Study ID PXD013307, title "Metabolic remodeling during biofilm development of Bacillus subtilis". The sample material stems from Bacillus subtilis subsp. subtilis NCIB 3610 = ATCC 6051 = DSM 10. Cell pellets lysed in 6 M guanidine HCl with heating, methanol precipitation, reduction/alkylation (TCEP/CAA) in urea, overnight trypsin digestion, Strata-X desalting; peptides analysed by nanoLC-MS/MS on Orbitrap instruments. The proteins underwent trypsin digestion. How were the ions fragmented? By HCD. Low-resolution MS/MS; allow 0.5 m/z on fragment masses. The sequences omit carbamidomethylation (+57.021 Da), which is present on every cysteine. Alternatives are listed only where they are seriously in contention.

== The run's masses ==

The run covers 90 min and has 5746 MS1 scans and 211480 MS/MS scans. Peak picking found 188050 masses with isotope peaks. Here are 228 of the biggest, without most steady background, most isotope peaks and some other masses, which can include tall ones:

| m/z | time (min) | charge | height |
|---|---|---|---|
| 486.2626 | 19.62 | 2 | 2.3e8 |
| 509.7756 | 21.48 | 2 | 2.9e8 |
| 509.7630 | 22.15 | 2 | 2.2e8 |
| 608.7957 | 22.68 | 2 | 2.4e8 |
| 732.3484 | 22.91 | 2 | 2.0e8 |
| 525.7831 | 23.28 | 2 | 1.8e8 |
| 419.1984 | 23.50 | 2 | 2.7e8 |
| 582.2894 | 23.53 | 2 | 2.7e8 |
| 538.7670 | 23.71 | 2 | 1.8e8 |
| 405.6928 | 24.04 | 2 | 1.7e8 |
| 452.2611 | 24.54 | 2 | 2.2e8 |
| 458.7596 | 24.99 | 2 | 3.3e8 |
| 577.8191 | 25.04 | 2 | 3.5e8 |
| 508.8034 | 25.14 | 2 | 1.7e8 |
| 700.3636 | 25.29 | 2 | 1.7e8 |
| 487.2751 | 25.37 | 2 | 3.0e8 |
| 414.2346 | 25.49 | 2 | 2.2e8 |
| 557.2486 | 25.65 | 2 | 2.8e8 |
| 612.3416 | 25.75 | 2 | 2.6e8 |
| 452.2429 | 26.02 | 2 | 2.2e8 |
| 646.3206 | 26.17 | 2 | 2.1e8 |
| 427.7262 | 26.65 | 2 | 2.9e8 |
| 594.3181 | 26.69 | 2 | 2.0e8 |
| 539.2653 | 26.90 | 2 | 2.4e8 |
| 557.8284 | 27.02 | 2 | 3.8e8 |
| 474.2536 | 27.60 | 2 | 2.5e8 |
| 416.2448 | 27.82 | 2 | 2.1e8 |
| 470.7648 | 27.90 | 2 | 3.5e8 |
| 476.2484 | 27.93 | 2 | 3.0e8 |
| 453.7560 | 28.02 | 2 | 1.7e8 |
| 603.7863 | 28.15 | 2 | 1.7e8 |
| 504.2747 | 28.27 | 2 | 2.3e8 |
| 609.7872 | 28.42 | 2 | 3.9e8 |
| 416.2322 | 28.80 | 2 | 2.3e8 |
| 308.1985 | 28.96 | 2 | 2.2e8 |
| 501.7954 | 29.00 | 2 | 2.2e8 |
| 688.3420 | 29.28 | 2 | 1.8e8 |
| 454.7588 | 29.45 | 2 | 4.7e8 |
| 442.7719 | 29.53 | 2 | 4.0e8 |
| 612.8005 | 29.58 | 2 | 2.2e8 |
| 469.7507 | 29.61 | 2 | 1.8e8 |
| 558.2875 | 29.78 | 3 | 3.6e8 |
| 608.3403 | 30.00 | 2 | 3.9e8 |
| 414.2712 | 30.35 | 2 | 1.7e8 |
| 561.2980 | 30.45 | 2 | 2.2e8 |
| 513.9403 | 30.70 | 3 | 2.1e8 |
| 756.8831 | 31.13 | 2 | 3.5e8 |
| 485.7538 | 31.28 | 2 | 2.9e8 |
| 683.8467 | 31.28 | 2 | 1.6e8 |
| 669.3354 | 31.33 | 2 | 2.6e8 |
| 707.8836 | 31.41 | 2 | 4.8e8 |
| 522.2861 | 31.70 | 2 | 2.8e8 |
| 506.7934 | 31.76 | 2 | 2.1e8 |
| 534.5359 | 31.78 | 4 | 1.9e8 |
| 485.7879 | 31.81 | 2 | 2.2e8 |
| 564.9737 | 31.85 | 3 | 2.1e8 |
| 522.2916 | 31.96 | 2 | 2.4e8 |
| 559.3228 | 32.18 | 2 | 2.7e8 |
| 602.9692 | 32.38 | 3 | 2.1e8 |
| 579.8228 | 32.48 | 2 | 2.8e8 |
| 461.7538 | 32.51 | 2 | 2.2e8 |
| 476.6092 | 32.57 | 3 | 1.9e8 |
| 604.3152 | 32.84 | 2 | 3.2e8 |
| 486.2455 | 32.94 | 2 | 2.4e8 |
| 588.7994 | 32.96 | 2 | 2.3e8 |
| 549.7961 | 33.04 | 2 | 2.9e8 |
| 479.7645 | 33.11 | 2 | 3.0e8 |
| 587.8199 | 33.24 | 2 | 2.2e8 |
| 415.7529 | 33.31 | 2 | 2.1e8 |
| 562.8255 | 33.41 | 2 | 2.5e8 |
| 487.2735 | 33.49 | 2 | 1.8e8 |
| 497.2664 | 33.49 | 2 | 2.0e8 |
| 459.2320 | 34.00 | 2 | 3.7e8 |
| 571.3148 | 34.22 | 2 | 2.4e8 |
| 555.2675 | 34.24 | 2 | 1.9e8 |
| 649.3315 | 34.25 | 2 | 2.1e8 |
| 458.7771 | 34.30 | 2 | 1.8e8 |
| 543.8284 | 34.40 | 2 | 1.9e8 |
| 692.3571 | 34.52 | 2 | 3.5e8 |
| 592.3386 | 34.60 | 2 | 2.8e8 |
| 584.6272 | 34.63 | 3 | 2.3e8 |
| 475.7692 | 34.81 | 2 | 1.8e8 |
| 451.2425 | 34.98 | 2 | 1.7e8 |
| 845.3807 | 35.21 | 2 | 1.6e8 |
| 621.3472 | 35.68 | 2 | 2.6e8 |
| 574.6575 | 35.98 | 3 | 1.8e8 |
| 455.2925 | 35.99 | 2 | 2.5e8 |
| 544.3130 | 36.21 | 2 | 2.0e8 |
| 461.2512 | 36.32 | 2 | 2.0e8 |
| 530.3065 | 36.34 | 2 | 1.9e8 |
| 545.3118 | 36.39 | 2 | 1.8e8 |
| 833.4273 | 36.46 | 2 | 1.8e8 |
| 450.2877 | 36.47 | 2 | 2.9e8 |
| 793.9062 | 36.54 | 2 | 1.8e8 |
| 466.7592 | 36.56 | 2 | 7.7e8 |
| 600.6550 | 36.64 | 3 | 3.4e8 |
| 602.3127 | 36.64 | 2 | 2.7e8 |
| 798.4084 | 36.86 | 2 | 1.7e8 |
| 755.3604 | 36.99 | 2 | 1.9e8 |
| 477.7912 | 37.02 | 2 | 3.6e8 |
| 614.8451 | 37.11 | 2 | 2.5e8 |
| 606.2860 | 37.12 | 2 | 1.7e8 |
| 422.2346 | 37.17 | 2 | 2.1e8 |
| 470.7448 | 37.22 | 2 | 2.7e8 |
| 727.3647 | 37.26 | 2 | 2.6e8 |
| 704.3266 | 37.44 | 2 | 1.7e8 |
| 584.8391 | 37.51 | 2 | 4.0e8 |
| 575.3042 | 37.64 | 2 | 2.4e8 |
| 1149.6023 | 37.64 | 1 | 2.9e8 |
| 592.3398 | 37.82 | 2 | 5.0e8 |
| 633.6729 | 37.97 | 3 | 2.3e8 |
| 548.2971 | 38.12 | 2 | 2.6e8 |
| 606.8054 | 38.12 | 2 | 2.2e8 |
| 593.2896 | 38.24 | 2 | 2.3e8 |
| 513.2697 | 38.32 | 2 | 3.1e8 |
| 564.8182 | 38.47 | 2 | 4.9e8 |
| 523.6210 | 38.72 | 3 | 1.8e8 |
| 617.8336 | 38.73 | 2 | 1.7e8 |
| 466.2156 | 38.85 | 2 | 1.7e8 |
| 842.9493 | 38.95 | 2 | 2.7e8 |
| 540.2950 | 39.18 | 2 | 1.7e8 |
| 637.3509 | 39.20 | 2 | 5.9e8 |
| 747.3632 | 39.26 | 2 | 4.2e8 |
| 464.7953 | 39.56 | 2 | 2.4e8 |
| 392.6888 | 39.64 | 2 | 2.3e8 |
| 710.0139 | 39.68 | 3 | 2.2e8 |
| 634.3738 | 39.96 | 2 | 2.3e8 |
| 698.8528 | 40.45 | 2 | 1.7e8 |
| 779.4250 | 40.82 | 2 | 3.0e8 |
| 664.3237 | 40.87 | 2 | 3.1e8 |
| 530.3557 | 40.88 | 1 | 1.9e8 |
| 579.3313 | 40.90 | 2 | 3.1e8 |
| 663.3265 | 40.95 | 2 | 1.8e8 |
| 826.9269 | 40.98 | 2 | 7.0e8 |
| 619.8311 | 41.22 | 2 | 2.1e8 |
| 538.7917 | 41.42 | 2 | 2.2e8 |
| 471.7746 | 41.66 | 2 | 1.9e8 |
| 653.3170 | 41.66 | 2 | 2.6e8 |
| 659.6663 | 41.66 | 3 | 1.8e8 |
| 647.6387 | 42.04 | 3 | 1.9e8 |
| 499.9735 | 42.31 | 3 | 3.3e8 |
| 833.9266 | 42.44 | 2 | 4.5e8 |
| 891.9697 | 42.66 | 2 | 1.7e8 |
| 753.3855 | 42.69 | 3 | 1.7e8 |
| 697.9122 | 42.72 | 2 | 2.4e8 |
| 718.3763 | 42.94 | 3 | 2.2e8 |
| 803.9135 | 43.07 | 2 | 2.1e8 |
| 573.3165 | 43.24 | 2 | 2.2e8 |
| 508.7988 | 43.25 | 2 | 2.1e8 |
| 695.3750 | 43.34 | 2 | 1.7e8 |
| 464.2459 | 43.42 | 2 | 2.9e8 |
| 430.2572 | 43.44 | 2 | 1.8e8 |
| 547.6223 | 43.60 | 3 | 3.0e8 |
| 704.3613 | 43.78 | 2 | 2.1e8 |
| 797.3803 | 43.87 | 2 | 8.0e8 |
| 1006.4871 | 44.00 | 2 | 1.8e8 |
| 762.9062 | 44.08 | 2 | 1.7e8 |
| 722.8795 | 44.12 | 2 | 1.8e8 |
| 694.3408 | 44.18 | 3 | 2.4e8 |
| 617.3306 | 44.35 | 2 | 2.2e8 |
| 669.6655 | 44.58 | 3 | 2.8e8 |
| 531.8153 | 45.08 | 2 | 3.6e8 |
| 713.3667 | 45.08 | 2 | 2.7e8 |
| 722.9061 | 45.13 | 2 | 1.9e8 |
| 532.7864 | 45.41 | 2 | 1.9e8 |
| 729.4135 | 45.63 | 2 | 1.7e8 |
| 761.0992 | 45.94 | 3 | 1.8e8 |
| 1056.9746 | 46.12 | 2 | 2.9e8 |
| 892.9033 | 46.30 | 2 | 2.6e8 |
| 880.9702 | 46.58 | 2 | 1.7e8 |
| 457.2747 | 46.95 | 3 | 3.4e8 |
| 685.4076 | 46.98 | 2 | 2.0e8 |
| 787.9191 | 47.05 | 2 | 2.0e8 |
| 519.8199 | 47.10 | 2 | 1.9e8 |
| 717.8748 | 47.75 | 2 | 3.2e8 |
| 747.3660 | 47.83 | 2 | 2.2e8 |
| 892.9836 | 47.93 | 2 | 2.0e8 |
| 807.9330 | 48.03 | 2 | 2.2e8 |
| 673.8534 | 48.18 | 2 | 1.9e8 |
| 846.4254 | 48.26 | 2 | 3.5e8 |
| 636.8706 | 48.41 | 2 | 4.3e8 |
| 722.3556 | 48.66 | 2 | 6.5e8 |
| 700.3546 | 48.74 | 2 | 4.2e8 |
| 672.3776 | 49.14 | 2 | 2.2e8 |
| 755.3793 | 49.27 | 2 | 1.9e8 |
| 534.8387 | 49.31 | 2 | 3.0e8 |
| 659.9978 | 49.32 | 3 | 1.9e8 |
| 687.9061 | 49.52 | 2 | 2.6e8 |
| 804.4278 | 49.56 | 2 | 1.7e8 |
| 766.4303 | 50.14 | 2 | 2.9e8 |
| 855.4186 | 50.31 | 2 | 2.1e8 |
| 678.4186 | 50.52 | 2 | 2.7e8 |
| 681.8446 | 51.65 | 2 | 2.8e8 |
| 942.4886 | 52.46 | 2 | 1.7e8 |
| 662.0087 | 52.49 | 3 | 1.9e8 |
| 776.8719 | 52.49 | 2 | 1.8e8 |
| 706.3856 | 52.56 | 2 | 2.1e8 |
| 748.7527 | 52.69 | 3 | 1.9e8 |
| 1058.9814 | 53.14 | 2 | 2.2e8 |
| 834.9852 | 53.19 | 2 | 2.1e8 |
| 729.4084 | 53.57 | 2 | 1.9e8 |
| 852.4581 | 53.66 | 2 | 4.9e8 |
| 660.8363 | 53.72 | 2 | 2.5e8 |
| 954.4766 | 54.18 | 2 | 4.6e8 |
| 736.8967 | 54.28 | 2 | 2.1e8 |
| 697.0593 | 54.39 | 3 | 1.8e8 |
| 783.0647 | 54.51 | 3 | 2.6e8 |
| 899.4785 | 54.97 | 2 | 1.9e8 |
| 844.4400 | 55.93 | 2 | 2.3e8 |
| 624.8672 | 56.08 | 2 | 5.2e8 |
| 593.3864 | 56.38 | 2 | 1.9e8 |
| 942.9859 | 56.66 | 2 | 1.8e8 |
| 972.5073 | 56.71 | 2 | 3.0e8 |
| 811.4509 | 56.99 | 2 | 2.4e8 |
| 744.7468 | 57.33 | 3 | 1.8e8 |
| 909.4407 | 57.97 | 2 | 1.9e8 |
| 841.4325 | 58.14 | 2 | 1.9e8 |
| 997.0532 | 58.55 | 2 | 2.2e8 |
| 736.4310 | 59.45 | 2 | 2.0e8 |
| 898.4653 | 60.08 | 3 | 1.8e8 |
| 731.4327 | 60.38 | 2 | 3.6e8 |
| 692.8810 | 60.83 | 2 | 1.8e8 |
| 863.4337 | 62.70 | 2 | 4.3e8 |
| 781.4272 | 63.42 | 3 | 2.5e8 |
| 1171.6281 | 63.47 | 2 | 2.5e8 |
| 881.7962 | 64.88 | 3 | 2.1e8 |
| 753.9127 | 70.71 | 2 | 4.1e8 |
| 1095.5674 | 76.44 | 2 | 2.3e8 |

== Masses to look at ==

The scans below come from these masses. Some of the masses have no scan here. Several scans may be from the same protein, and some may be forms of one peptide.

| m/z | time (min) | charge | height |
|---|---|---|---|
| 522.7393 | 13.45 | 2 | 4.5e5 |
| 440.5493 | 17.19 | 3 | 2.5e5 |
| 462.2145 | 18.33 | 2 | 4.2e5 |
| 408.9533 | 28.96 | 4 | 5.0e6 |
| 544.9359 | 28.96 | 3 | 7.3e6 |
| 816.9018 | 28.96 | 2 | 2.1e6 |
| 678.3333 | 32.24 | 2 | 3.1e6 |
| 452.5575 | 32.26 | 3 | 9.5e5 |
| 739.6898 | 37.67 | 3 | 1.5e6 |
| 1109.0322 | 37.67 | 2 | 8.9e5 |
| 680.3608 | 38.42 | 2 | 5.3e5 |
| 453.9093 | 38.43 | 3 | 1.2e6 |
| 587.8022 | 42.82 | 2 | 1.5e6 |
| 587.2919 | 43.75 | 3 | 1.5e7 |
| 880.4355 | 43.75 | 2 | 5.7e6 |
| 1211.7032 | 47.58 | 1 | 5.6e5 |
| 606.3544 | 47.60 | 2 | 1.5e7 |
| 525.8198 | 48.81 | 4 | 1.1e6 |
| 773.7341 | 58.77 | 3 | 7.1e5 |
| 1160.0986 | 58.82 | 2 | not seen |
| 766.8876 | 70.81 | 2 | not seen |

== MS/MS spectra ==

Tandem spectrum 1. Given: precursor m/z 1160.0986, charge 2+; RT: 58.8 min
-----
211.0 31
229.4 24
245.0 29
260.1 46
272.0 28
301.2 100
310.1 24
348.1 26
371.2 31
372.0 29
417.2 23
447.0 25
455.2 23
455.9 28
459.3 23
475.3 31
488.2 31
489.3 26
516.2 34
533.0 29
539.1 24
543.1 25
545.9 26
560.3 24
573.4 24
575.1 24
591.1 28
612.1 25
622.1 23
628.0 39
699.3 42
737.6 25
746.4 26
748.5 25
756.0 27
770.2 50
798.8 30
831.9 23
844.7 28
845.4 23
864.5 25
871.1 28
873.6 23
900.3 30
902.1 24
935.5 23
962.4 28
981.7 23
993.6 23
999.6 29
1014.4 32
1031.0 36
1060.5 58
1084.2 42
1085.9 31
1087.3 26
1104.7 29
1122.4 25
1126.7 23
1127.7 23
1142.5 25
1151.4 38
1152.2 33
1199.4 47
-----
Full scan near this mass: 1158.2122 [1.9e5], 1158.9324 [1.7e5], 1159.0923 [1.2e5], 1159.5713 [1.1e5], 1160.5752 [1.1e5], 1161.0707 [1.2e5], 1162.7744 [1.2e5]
Interpreted peaks: 260.1 (y2 +LK), 488.2 (y4 +EV), 864.5 (y8), 935.5 (y9 +A), 844.7 (y16^2), 1060.5 (y21^2), 371.2 (b4), 575.1 (b6 +FG), 900.3 (b9 +GHM), 1014.4 (b10 +N), 1151.4 (precursor-H2O^2)
Interpretation: LSLGFGGHMNAIEGAASFAEVLK 0.95
Protein: Protein YmaB (ymaB, P50619)

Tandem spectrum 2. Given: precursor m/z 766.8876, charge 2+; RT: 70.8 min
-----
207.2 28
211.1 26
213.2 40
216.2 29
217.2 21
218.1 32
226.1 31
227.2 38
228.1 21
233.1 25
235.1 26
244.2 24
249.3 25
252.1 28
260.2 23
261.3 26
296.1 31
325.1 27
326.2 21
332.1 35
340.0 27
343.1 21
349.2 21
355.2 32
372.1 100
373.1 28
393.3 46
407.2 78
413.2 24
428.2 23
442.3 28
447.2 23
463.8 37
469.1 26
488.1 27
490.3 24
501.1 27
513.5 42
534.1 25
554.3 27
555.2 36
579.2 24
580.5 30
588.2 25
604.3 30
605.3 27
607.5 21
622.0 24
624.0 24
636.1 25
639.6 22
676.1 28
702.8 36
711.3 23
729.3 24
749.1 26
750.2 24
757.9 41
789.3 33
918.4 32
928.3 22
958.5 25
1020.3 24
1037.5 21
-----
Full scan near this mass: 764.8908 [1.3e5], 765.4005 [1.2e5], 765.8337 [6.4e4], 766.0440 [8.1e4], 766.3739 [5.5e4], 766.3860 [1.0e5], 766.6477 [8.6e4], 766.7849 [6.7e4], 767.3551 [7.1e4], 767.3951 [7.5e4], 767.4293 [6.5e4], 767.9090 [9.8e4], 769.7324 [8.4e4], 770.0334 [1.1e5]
Interpreted peaks: no assignments
Interpretation: unknown

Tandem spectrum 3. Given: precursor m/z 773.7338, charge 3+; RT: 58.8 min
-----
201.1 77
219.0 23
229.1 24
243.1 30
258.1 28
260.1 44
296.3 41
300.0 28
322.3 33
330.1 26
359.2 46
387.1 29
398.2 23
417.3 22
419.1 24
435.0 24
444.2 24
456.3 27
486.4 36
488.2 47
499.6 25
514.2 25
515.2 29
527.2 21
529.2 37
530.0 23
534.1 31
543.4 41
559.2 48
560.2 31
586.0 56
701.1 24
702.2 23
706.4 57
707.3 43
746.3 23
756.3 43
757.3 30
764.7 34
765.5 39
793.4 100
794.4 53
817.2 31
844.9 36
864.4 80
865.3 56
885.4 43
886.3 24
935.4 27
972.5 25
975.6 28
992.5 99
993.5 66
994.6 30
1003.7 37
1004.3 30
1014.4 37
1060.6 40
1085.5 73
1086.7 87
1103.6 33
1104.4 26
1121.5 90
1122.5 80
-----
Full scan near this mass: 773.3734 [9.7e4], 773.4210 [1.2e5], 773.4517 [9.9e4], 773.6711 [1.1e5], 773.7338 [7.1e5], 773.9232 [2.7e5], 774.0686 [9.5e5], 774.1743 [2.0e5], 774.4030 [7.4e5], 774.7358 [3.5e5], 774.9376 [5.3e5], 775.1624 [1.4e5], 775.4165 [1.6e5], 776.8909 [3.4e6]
Same neutral mass as scan 1, in a different charge state and at about the same time. Recurring here: scan 1's b10, y2, y4, y8, y9 and y16^2.
Interpreted peaks: 260.1 (y2 +LK), 359.2 (y3 +V), 488.2 (y4 +E), 559.2 (y5 +A), 706.4 (y6 +F), 793.4 (y7 +S), 864.4 (y8 +A), 935.4 (y9 +A), 992.5 (y10 +G), 1121.5 (y11 +E), 844.9 (y16^2), 1003.7 (y20^2), 1103.6 (y22^2 +SL), 201.1 (b2 +LS), 1014.4 (b10), 1085.5 (b11 +A), 543.4 (b11^2), 243.1 (y2-NH3), 794.4 (y7 13C), 865.3 (y8 13C), 993.5 (y10 13C), 1122.5 (y11 13C)
Interpretation: LSLGFGGHMNAIEGAASFAEVLK 0.99
Protein: Protein YmaB (ymaB, P50619)

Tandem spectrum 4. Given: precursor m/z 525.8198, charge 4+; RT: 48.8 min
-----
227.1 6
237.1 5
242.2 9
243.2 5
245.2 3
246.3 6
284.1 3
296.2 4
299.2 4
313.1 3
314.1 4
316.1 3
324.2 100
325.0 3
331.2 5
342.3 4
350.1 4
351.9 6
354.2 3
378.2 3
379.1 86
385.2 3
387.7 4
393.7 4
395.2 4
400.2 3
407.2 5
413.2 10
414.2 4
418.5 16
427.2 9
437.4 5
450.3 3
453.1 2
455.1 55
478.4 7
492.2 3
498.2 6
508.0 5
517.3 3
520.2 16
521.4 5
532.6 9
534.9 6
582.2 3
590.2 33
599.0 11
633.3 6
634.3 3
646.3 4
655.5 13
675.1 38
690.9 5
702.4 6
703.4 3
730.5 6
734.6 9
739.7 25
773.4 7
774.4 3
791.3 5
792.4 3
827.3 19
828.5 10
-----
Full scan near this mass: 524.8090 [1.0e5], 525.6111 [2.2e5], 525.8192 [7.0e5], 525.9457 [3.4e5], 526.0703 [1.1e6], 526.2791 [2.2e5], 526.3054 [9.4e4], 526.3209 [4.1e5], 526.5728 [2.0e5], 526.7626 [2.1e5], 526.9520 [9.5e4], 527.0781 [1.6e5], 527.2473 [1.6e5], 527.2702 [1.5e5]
Interpreted peaks: 827.3 (y8), 599.0 (y11^2 +QLK), 655.5 (y12^2 +L), 734.6 (y14^2 +SA), 237.1 (b2 +VH), 350.1 (b3 +I), 407.2 (b4 +G), 520.2 (b5 +I), 633.3 (b6 +L), 379.1 (a4), 521.4 (b5 13C), 634.3 (b6 13C), 828.5 (y8 13C)
Interpretation: VHIGILSALQLKPGAQVEVK 0.99
Protein: Protein YmaB (ymaB, P50619)

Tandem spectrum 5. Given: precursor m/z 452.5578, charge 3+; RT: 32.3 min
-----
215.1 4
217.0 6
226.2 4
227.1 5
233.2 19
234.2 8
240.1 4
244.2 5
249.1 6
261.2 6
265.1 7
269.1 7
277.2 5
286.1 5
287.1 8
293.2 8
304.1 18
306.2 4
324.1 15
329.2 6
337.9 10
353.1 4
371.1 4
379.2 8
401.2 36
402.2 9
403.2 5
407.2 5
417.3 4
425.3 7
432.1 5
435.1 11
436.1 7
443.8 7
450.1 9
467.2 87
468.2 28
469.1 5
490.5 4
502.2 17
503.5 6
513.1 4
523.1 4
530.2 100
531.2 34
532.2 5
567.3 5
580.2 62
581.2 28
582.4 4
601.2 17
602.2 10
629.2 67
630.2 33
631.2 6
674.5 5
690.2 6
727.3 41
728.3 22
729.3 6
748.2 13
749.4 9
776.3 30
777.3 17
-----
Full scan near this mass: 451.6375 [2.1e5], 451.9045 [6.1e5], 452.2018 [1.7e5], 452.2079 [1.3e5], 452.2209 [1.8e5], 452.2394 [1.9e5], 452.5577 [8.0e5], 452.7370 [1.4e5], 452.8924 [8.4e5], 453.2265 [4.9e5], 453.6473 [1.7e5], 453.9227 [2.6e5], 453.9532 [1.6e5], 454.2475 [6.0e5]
Interpreted peaks: 304.1 (y2 +ER), 467.2 (y3 +Y), 580.2 (y4 +L), 727.3 (y5 +F), 401.2 (b3 +RED), 530.2 (b4 +E), 629.2 (b5 +V), 776.3 (b6 +F), 287.1 (y2-NH3), 450.1 (y3-NH3), 269.1 (b2-NH3), 402.2 (b3 13C), 468.2 (y3 13C), 531.2 (b4 13C), 581.2 (y4 13C), 630.2 (b5 13C), 728.3 (y5 13C), 777.3 (b6 13C)
Interpretation: REDEVFLYER 0.99
Protein: Protein YmaB (ymaB, P50619)

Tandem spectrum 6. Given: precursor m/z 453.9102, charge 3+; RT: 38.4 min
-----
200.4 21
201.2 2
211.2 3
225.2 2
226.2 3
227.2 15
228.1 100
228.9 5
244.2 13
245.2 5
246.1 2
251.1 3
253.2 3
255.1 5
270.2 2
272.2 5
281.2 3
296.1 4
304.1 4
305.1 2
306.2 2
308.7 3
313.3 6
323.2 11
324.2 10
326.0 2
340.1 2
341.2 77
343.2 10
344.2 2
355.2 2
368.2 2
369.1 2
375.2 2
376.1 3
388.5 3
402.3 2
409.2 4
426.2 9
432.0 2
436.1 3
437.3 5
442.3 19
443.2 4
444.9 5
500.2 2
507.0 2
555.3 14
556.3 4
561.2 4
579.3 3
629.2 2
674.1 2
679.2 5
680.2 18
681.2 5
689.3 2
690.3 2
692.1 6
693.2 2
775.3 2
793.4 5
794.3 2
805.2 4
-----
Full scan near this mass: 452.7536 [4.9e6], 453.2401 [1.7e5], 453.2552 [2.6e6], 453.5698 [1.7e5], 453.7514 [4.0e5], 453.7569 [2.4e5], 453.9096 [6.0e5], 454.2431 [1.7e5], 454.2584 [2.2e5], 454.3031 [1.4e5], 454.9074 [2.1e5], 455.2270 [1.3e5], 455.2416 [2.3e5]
Interpreted peaks: 343.2 (y3 +APR), 442.3 (y4 +V), 555.3 (y5 +L), 561.2 (b5), 692.1 (b6 +M), 805.2 (b7 +I), 443.2 (y4 13C), 556.3 (y5 13C), 693.2 (b6 13C)
Interpretation: GKMDEMILVAPR 0.90
Protein: Protein YmaB (ymaB, P50619)

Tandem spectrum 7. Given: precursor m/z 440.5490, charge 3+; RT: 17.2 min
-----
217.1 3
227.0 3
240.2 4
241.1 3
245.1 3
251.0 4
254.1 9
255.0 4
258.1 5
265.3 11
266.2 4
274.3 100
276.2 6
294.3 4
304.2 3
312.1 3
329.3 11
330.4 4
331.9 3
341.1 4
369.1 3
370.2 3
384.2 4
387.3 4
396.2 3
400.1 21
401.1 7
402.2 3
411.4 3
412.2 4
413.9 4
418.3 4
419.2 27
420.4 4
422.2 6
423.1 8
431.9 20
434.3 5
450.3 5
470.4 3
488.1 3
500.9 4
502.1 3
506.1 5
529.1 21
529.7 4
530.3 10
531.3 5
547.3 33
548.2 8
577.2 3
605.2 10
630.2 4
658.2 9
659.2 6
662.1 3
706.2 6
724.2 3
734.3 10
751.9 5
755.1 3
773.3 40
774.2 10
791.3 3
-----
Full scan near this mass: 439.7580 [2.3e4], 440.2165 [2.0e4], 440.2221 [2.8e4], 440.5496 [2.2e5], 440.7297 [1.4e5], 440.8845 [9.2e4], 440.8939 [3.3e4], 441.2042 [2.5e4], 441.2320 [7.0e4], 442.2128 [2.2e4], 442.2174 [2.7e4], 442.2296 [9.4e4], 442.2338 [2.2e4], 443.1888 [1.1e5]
Interpreted peaks: 450.3 (y3 +RFK), 547.3 (y4 +P), 274.3 (y4^2), 791.3 (y6 +ED), 396.2 (y6^2), 400.1 (b4), 529.1 (b5 +E), 265.3 (b5^2), 658.2 (b6 +E), 773.3 (b7 +D), 530.3 (y4-NH3), 312.1 (b3-NH3), 401.1 (b4 13C), 531.3 (y4-NH3 13C), 548.2 (y4 13C), 774.2 (b7 13C)
Interpretation: RGDAEEDPRFK 0.99
Protein: Protein YmaB (ymaB, P50619)

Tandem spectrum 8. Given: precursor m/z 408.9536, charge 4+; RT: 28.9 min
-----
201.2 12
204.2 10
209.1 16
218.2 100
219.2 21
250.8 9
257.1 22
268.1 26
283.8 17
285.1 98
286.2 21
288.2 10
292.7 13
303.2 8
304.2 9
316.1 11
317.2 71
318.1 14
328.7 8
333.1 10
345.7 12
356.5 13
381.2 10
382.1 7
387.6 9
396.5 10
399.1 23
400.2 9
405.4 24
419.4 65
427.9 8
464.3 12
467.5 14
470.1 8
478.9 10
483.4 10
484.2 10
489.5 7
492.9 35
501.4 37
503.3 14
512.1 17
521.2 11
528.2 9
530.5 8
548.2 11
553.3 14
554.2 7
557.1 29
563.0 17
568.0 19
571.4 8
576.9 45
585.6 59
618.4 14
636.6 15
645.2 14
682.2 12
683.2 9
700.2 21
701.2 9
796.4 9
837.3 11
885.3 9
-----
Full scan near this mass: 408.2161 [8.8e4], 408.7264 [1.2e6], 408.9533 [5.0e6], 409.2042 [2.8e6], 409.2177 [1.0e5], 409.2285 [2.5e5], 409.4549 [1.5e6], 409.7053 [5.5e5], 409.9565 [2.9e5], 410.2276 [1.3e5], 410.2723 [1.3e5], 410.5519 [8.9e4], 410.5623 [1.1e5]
Interpreted peaks: 218.2 (y2 +AK), 317.2 (y3 +V), 464.3 (y4 +F), 521.2 (y5 +G), 796.4 (y7 +FQ), 467.5 (y8^2 +H), 553.3 (y10^2 +TA), 285.1 (b2 +FH), 528.2 (b4 +NE), 700.2 (b6 +TA), 837.3 (b7 +H), 419.4 (b7^2), 492.9 (b8^2 +F), 585.6 (b10^2 +QG), 201.2 (y2-NH3), 381.2 (b3-H2O), 682.2 (b6-H2O), 257.1 (a2), 399.1 (b3 or y7^2), 701.2 (b6 13C)
Interpretation: FHNETAHFQGFVAK 0.99
Protein: Putative monooxygenase YcnE (ycnE, P94425)

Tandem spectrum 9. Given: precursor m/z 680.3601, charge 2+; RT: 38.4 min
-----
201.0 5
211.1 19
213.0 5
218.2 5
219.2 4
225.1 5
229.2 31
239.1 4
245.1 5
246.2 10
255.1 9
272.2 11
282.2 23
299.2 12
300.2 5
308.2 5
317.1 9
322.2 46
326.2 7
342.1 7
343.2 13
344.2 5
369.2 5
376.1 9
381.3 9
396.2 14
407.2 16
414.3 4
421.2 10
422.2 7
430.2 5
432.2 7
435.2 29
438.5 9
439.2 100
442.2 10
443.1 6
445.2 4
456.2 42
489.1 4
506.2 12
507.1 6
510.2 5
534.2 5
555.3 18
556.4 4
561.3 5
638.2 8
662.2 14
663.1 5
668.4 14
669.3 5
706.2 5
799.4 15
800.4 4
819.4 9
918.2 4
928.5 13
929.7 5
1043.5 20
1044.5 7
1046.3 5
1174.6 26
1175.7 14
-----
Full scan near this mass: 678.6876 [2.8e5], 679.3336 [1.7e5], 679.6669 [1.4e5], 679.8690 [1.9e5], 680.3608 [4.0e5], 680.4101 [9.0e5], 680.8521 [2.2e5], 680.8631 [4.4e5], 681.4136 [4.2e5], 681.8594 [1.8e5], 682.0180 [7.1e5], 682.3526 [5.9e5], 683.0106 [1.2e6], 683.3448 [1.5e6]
The same neutral mass as scan 6, in a different charge state and at about the same time. Shared peaks include scan 6's b5, y3, y4 and y5.
Interpreted peaks: 272.2 (y2 +PR), 343.2 (y3 +A), 442.2 (y4 +V), 555.3 (y5 +L), 668.4 (y6 +I), 799.4 (y7 +M), 928.5 (y8 +E), 1043.5 (y9 +D), 1174.6 (y10 +M), 317.1 (b3 +GKM), 432.2 (b4 +D), 561.3 (b5 +E), 255.1 (y2-NH3), 299.2 (b3-H2O), 556.4 (y5 13C), 669.3 (y6 13C), 800.4 (y7 13C), 1044.5 (y9 13C), 1175.7 (y10 13C)
Interpretation: GKMDEMILVAPR 0.99
Protein: Protein YmaB (ymaB, P50619)

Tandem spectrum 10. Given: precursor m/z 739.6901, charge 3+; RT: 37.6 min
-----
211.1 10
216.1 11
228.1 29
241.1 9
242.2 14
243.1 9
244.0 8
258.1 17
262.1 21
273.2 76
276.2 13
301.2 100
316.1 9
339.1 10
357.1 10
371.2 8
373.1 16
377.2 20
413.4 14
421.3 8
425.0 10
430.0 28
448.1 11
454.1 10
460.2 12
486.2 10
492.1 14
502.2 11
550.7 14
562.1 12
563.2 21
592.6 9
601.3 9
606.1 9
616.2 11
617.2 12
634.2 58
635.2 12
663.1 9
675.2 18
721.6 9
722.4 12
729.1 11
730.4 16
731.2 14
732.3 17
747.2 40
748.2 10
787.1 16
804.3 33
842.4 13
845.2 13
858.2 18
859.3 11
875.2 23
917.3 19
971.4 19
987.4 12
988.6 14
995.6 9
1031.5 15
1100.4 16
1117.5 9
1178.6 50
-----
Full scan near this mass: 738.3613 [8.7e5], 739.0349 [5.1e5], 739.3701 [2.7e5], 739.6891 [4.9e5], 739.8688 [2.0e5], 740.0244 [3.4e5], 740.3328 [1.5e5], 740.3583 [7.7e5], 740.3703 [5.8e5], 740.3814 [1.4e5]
Interpreted peaks: 262.1 (y2 +DK), 634.2 (y5 +NEE), 747.2 (y6 +I), 875.2 (y7 +Q), 988.6 (y8 +L), 1117.5 (y9 +E), 995.6 (y16^2), 228.1 (b2 +LN), 842.4 (b7), 971.4 (b8 +E), 486.2 (b8^2), 373.1 (y3-H2O), 502.2 (y4-H2O), 616.2 (y5-H2O), 617.2 (y5-NH3), 211.1 (b2-NH3), 301.2 (a3), 729.1 (b6 or y6-H2O), 635.2 (y5 13C), 748.2 (y6 13C)
Interpretation: LNTDRELEEELQINEEDK 0.99
Protein: Protein YmaB (ymaB, P50619)

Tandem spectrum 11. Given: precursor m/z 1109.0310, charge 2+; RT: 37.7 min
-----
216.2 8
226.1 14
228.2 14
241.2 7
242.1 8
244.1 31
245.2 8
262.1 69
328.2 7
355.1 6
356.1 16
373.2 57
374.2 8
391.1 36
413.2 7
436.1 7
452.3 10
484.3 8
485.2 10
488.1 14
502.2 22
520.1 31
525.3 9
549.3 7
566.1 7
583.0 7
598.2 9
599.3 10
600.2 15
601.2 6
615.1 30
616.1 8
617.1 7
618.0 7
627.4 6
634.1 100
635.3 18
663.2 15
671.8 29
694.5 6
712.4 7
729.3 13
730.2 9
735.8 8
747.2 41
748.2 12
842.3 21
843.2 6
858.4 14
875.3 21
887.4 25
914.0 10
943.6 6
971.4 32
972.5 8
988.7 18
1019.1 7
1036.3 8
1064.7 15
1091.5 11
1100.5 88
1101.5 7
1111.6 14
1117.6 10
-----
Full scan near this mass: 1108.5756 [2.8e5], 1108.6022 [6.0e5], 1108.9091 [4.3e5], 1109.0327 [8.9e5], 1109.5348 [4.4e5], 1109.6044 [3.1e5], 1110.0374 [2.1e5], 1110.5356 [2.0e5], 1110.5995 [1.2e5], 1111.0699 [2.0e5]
Same neutral mass as scan 10, in a different charge state and at about the same time. Shared peaks include that scan's b2, b7, b8, y2, y5, y6, y7 and y9.
Interpreted peaks: 262.1 (y2 +DK), 391.1 (y3 +E), 520.1 (y4 +E), 634.1 (y5 +N), 747.2 (y6 +I), 875.3 (y7 +Q), 1117.6 (y9 +EL), 887.4 (y14^2), 228.2 (b2 +LN), 600.2 (b5 +TDR), 729.3 (b6 +E), 842.3 (b7 +L), 971.4 (b8 +E), 671.8 (b11^2 +EEL), 914.0 (b15^2), 502.2 (y4-H2O), 858.4 (y7-NH3), 712.4 (b6-NH3), 601.2 (b5 13C), 635.3 (y5 13C), 748.2 (y6 13C), 843.2 (b7 13C), 972.5 (b8 13C)
Interpretation: LNTDRELEEELQINEEDK 0.99
Protein: Protein YmaB (ymaB, P50619)

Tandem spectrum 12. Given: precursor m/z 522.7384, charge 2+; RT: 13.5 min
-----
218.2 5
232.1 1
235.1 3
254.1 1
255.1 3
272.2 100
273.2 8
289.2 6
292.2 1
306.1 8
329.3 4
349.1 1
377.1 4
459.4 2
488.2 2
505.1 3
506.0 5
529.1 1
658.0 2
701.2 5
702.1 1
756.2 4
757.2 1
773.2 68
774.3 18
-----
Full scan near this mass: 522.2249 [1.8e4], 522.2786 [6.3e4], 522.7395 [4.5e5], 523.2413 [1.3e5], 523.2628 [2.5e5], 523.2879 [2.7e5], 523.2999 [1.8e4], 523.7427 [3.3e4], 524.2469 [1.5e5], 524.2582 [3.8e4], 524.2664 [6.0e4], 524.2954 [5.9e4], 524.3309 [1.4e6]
Against scan 7, this peptide measures about 275.16 Da lighter. Recurring here: scan 7's b5 and b7. Shifted by that mass: scan 7's y4 to 272.2 (y2 here).
Interpreted peaks: 272.2 (y2 +PR), 329.3 (b3 +RGD), 529.1 (b5 +AE), 773.2 (b7 +ED), 255.1 (y2-NH3), 756.2 (b7-NH3), 757.2 (b7-NH3 13C), 774.3 (b7 13C)
Interpretation: RGDAEEDPR 0.99
Protein: Protein YmaB (ymaB, P50619)

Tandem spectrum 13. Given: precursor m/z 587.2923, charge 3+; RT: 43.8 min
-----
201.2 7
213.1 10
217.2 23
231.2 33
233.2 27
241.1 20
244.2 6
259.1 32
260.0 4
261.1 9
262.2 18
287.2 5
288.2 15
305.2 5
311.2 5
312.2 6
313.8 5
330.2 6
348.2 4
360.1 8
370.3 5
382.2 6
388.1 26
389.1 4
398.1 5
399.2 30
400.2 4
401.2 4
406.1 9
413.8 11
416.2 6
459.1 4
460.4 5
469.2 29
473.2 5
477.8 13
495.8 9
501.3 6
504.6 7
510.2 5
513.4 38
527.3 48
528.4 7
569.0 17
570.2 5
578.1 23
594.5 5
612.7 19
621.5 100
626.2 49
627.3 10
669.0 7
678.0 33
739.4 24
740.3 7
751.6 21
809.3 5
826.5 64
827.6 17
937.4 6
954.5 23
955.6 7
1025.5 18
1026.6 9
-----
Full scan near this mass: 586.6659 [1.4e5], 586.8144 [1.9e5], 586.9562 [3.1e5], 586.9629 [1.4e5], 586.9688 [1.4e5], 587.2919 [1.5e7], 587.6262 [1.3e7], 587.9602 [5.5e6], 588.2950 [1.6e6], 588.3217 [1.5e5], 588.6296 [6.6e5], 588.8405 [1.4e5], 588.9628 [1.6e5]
Interpreted peaks: 262.2 (y2 +SR), 399.2 (y3 +H), 527.3 (y4 +Q), 626.2 (y5 +V), 739.4 (y6 +L), 370.3 (y6^2), 826.5 (y7 +S), 413.8 (y7^2), 954.5 (y8 +Q), 477.8 (y8^2), 1025.5 (y9 +A), 513.4 (y9^2), 578.1 (y10^2 +E), 621.5 (y11^2 +S), 678.0 (y12^2 +L), 751.6 (y13^2 +F), 259.1 (b2 +EE), 406.1 (b3 +F), 244.2 (y2-H2O), 382.2 (y3-NH3), 510.2 (y4-NH3), 937.4 (y8-NH3), 569.0 (y10-H2O^2), 241.1 (b2-H2O), 388.1 (b3-H2O), 231.2 (a2), 469.2 (y8-NH3^2 or y8-H2O^2), 389.1 (b3-H2O 13C), 400.2 (y3 13C), 528.4 (y4 13C), 627.3 (y5 13C), 740.3 (y6 13C), 827.6 (y7 13C), 955.6 (y8 13C), 1026.6 (y9 13C)
Interpretation: EEFLSEAQSLVQHSR 0.99
Protein: Putative monooxygenase YcnE (ycnE, P94425)

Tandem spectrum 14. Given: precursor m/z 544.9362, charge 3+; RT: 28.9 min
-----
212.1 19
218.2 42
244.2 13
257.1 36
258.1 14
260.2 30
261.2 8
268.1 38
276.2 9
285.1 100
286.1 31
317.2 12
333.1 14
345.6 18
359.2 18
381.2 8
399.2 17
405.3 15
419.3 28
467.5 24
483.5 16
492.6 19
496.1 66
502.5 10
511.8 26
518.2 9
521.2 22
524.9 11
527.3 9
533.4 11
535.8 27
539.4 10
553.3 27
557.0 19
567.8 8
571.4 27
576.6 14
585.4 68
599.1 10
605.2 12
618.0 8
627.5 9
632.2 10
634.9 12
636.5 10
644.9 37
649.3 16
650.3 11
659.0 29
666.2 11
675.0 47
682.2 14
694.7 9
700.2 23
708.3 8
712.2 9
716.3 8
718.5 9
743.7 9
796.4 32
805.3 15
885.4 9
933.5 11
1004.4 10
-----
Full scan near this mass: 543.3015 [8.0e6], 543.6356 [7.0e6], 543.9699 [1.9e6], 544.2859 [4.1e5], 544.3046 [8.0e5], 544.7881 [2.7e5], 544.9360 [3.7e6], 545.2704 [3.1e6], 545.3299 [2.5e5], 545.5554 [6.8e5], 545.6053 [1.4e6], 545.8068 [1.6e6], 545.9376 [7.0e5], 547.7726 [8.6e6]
The same neutral mass as scan 8, in a different charge state and at about the same time. Shared peaks include that scan's b8^2, b10^2, y2, y3, y5, y7, y8^2 and y10^2.
Interpreted peaks: 218.2 (y2 +AK), 317.2 (y3 +V), 521.2 (y5 +GF), 649.3 (y6 +Q), 796.4 (y7 +F), 933.5 (y8 +H), 467.5 (y8^2), 1004.4 (y9 +A), 553.3 (y10^2 +T), 618.0 (y11^2 +E), 675.0 (y12^2 +N), 496.1 (y13^3 +H), 285.1 (b2 +FH), 399.2 (b3 +N), 700.2 (b6 +ETA), 419.3 (b7^2 +H), 492.6 (b8^2 +F), 585.4 (b10^2 +QG), 659.0 (b11^2 +F), 708.3 (b12^2 +V), 632.2 (y6-NH3), 381.2 (b3-H2O), 682.2 (b6-H2O), 257.1 (a2), 743.7 (b13^2 or y13^2)
Interpretation: FHNETAHFQGFVAK 0.99
Protein: Putative monooxygenase YcnE (ycnE, P94425)

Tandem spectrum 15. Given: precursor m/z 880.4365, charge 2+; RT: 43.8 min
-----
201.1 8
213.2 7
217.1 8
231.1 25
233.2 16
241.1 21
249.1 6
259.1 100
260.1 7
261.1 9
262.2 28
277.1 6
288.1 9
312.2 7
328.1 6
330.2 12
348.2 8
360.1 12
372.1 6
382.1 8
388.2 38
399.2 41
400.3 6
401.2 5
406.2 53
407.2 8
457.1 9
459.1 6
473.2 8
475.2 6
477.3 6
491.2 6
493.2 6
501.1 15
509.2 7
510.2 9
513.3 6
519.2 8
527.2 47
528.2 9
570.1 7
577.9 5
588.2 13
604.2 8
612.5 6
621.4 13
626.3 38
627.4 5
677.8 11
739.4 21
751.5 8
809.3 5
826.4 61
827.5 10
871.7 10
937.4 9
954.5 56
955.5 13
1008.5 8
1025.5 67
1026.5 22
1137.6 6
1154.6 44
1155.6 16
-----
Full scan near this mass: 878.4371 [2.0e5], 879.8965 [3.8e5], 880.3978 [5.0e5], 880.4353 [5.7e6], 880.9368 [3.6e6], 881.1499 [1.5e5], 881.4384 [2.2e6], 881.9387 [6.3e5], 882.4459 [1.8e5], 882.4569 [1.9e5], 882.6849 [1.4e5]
Same neutral mass as scan 13, in a different charge state and at about the same time. Shared peaks include scan 13's y7, y8, y9, y9^2, y10^2, y11^2, y12^2 and y13^2.
Interpreted peaks: 262.2 (y2 +SR), 399.2 (y3 +H), 527.2 (y4 +Q), 626.3 (y5 +V), 739.4 (y6 +L), 826.4 (y7 +S), 954.5 (y8 +Q), 1025.5 (y9 +A), 513.3 (y9^2), 1154.6 (y10 +E), 577.9 (y10^2), 621.4 (y11^2 +S), 677.8 (y12^2 +L), 751.5 (y13^2 +F), 259.1 (b2 +EE), 406.2 (b3 +F), 519.2 (b4 +L), 382.1 (y3-NH3), 509.2 (y4-H2O), 510.2 (y4-NH3), 937.4 (y8-NH3), 1008.5 (y9-NH3), 1137.6 (y10-NH3), 241.1 (b2-H2O), 388.2 (b3-H2O), 501.1 (b4-H2O), 588.2 (b5-H2O), 231.1 (a2), 491.2 (a4), 871.7 (precursor-H2O^2), 400.3 (y3 13C), 407.2 (b3 13C), 528.2 (y4 13C), 627.4 (y5 13C), 827.5 (y7 13C), 955.5 (y8 13C), 1026.5 (y9 13C), 1155.6 (y10 13C)
Interpretation: EEFLSEAQSLVQHSR 0.99
Protein: Putative monooxygenase YcnE (ycnE, P94425)

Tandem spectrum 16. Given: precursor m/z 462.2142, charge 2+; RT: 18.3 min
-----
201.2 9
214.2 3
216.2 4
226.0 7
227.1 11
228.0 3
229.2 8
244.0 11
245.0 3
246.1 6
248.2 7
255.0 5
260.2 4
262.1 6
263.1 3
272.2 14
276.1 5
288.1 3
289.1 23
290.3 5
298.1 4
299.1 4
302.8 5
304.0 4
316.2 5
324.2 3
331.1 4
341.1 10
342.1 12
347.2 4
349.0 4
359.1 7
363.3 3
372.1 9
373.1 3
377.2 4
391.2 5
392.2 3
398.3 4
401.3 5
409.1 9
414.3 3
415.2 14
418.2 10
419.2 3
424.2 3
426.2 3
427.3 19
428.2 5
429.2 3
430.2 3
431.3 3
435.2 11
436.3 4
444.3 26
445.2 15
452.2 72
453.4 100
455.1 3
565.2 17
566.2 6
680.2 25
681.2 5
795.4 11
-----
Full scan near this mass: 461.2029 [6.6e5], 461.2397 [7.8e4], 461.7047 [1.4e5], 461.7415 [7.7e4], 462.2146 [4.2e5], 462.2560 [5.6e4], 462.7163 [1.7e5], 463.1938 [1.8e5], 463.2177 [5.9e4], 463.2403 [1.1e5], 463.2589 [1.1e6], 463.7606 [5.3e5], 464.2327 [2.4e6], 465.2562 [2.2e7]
Interpreted peaks: 289.1 (y2 +NR), 452.2 (y3 +Y), 565.2 (y4 +I), 680.2 (y5 +D), 795.4 (y6 +D), 244.0 (b2 +QD), 359.1 (b3 +D), 272.2 (y2-NH3), 435.2 (y3-NH3), 226.0 (b2-H2O), 227.1 (b2-NH3), 341.1 (b3-H2O), 342.1 (b3-NH3), 455.1 (b4-NH3), 216.2 (a2), 331.1 (a3), 453.4 (precursor-H2O^2), 436.3 (y3-NH3 13C), 566.2 (y4 13C), 681.2 (y5 13C)
Interpretation: QDDIYNR 0.80; another sequence or form 0.20
Protein: Protein YmaB (ymaB, P50619) (or a close relative), if the peptide is right

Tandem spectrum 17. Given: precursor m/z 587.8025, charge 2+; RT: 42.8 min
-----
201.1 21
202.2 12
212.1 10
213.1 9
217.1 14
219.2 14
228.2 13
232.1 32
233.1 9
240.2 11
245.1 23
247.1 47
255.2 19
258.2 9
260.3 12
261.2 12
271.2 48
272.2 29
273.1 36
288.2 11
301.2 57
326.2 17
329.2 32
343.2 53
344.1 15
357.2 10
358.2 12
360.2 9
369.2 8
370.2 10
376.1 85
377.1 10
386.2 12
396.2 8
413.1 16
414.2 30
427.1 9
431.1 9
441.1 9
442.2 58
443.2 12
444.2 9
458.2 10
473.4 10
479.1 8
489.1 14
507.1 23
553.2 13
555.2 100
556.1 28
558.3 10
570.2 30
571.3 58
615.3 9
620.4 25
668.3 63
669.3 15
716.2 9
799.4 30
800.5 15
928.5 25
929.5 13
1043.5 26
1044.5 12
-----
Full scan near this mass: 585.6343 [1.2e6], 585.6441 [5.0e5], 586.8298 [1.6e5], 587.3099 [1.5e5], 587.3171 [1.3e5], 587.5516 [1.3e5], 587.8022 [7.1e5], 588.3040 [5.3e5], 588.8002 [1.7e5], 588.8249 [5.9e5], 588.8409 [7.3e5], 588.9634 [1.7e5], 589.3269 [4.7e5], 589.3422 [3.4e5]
Against scan 9, this peptide measures about 185.12 Da lighter. Shared peaks include scan 9's y3, y4, y5, y6, y7, y8 and y9. Moved by the same mass: scan 9's b4 to 247.1 (b2 here), b5 to 376.1 (b3 here).
Interpreted peaks: 343.2 (y3 +APR), 442.2 (y4 +V), 555.2 (y5 +L), 668.3 (y6 +I), 799.4 (y7 +M), 928.5 (y8 +E), 1043.5 (y9 +D), 247.1 (b2 +MD), 376.1 (b3 +E), 507.1 (b4 +M), 255.2 (y2-NH3), 358.2 (b3-H2O), 489.1 (b4-H2O), 479.1 (a4), 377.1 (b3 13C), 443.2 (y4 13C), 556.1 (y5 13C), 669.3 (y6 13C), 800.5 (y7 13C), 929.5 (y8 13C), 1044.5 (y9 13C)
Interpretation: MDEMILVAPR 0.99
Protein: Protein YmaB (ymaB, P50619)

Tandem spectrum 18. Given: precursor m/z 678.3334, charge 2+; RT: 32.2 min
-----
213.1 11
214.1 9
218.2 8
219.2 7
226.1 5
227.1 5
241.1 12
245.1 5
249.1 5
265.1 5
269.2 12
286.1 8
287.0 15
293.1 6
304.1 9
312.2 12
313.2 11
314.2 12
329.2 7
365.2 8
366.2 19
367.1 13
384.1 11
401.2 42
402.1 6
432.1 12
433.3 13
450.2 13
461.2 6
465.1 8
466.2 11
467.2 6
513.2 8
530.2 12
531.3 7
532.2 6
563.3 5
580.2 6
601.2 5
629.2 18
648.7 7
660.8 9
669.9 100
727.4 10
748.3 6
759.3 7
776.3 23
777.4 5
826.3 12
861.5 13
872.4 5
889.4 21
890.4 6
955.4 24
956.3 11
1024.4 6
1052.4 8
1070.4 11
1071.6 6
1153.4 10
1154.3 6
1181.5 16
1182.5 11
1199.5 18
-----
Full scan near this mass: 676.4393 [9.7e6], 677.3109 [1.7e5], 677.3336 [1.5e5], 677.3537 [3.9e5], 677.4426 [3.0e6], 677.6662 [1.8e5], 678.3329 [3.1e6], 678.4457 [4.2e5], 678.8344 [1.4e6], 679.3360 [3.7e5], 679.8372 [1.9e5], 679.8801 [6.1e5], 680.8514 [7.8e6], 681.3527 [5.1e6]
Same neutral mass as scan 5, in a different charge state and at about the same time. The peaks in common include that scan's b3, b4, b5, b6, y2, y3, y4 and y5.
Interpreted peaks: 304.1 (y2 +ER), 467.2 (y3 +Y), 580.2 (y4 +L), 727.4 (y5 +F), 826.3 (y6 +V), 955.4 (y7 +E), 1070.4 (y8 +D), 1199.5 (y9 +E), 286.1 (b2 +RE), 401.2 (b3 +D), 530.2 (b4 +E), 629.2 (b5 +V), 776.3 (b6 +F), 889.4 (b7 +L), 1052.4 (b8 +Y), 1181.5 (b9 +E), 287.0 (y2-NH3), 450.2 (y3-NH3), 563.3 (y4-NH3), 269.2 (b2-NH3), 384.1 (b3-NH3), 513.2 (b4-NH3), 759.3 (b6-NH3), 872.4 (b7-NH3), 601.2 (a5), 748.3 (a6), 1024.4 (a8), 402.1 (b3 13C), 777.4 (b6 13C), 890.4 (b7 13C), 956.3 (y7 13C), 1071.6 (y8 13C)
Interpretation: REDEVFLYER 0.99
Protein: Protein YmaB (ymaB, P50619)

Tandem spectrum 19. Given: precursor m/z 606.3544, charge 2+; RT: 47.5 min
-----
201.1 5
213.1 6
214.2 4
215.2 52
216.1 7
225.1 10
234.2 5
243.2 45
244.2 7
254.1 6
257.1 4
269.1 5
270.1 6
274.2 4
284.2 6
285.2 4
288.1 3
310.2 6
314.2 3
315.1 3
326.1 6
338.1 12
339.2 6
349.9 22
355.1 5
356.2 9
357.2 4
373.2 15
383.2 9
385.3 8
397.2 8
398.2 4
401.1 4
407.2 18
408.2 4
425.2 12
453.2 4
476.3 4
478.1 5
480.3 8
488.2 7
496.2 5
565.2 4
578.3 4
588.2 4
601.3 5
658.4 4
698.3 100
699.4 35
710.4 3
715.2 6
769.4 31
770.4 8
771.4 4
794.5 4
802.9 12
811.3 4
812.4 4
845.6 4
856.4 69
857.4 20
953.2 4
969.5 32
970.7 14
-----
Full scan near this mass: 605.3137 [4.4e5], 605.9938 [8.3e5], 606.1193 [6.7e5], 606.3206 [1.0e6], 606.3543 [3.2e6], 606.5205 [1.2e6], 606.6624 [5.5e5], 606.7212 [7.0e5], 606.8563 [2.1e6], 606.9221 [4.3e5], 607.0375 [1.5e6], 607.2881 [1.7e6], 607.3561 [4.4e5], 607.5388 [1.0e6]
Interpreted peaks: 274.2 (y2 +VR), 373.2 (y3 +V), 488.2 (y4 +D), 601.3 (y5 +L), 698.3 (y6 +P), 349.9 (y6^2), 769.4 (y7 +A), 856.4 (y8 +S), 969.5 (y9 +L), 243.2 (b2 +EL), 356.2 (b3 +L), 257.1 (y2-NH3), 225.1 (b2-H2O), 338.1 (b3-H2O), 425.2 (b4-H2O), 496.2 (b5-H2O), 215.2 (a2), 699.4 (y6 13C), 770.4 (y7 13C), 857.4 (y8 13C), 970.7 (y9 13C)
Interpretation: ELLSAPLDVVR 0.99
Protein: Putative monooxygenase YcnE (ycnE, P94425)

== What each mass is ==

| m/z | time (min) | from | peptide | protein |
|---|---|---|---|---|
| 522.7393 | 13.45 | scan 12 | RGDAEEDPR | ymaB |
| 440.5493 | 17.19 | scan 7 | RGDAEEDPRFK | ymaB |
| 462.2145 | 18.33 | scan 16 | QDDIYNR (uncertain) | ymaB (or a close relative), if the peptide is right |
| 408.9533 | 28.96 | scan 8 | FHNETAHFQGFVAK | ycnE |
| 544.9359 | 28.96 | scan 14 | FHNETAHFQGFVAK | ycnE |
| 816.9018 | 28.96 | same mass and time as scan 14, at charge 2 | FHNETAHFQGFVAK | ycnE |
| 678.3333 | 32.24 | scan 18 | REDEVFLYER | ymaB |
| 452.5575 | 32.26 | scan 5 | REDEVFLYER | ymaB |
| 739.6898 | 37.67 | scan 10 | LNTDRELEEELQINEEDK | ymaB |
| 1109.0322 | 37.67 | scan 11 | LNTDRELEEELQINEEDK | ymaB |
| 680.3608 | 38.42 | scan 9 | GKMDEMILVAPR | ymaB |
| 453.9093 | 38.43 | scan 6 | GKMDEMILVAPR | ymaB |
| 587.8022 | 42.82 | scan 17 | MDEMILVAPR | ymaB |
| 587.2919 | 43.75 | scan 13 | EEFLSEAQSLVQHSR | ycnE |
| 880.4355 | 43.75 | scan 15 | EEFLSEAQSLVQHSR | ycnE |
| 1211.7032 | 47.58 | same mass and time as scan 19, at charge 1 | ELLSAPLDVVR | ycnE |
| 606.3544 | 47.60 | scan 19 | ELLSAPLDVVR | ycnE |
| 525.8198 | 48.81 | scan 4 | VHIGILSALQLKPGAQVEVK | ymaB |
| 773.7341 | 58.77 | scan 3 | LSLGFGGHMNAIEGAASFAEVLK | ymaB |
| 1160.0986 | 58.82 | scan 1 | LSLGFGGHMNAIEGAASFAEVLK | ymaB |
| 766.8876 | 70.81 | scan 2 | unlabelled | - |

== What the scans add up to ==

- Scans 1, 3, 4, 5, 6, 7, 9, 10, 11, 12, 17 and 18: 8 peptides of Protein YmaB (ymaB, P50619). These scans cover residues 2-13, 50-60, 70-79, 92-132 and 151-170 of its 206 residues. Scan 16 may belong here too.
- Scans 8, 13, 14, 15 and 19: 3 peptides of Putative monooxygenase YcnE (ycnE, P94425). These scans cover residues 16-30, 64-77 and 80-90 of its 95 residues.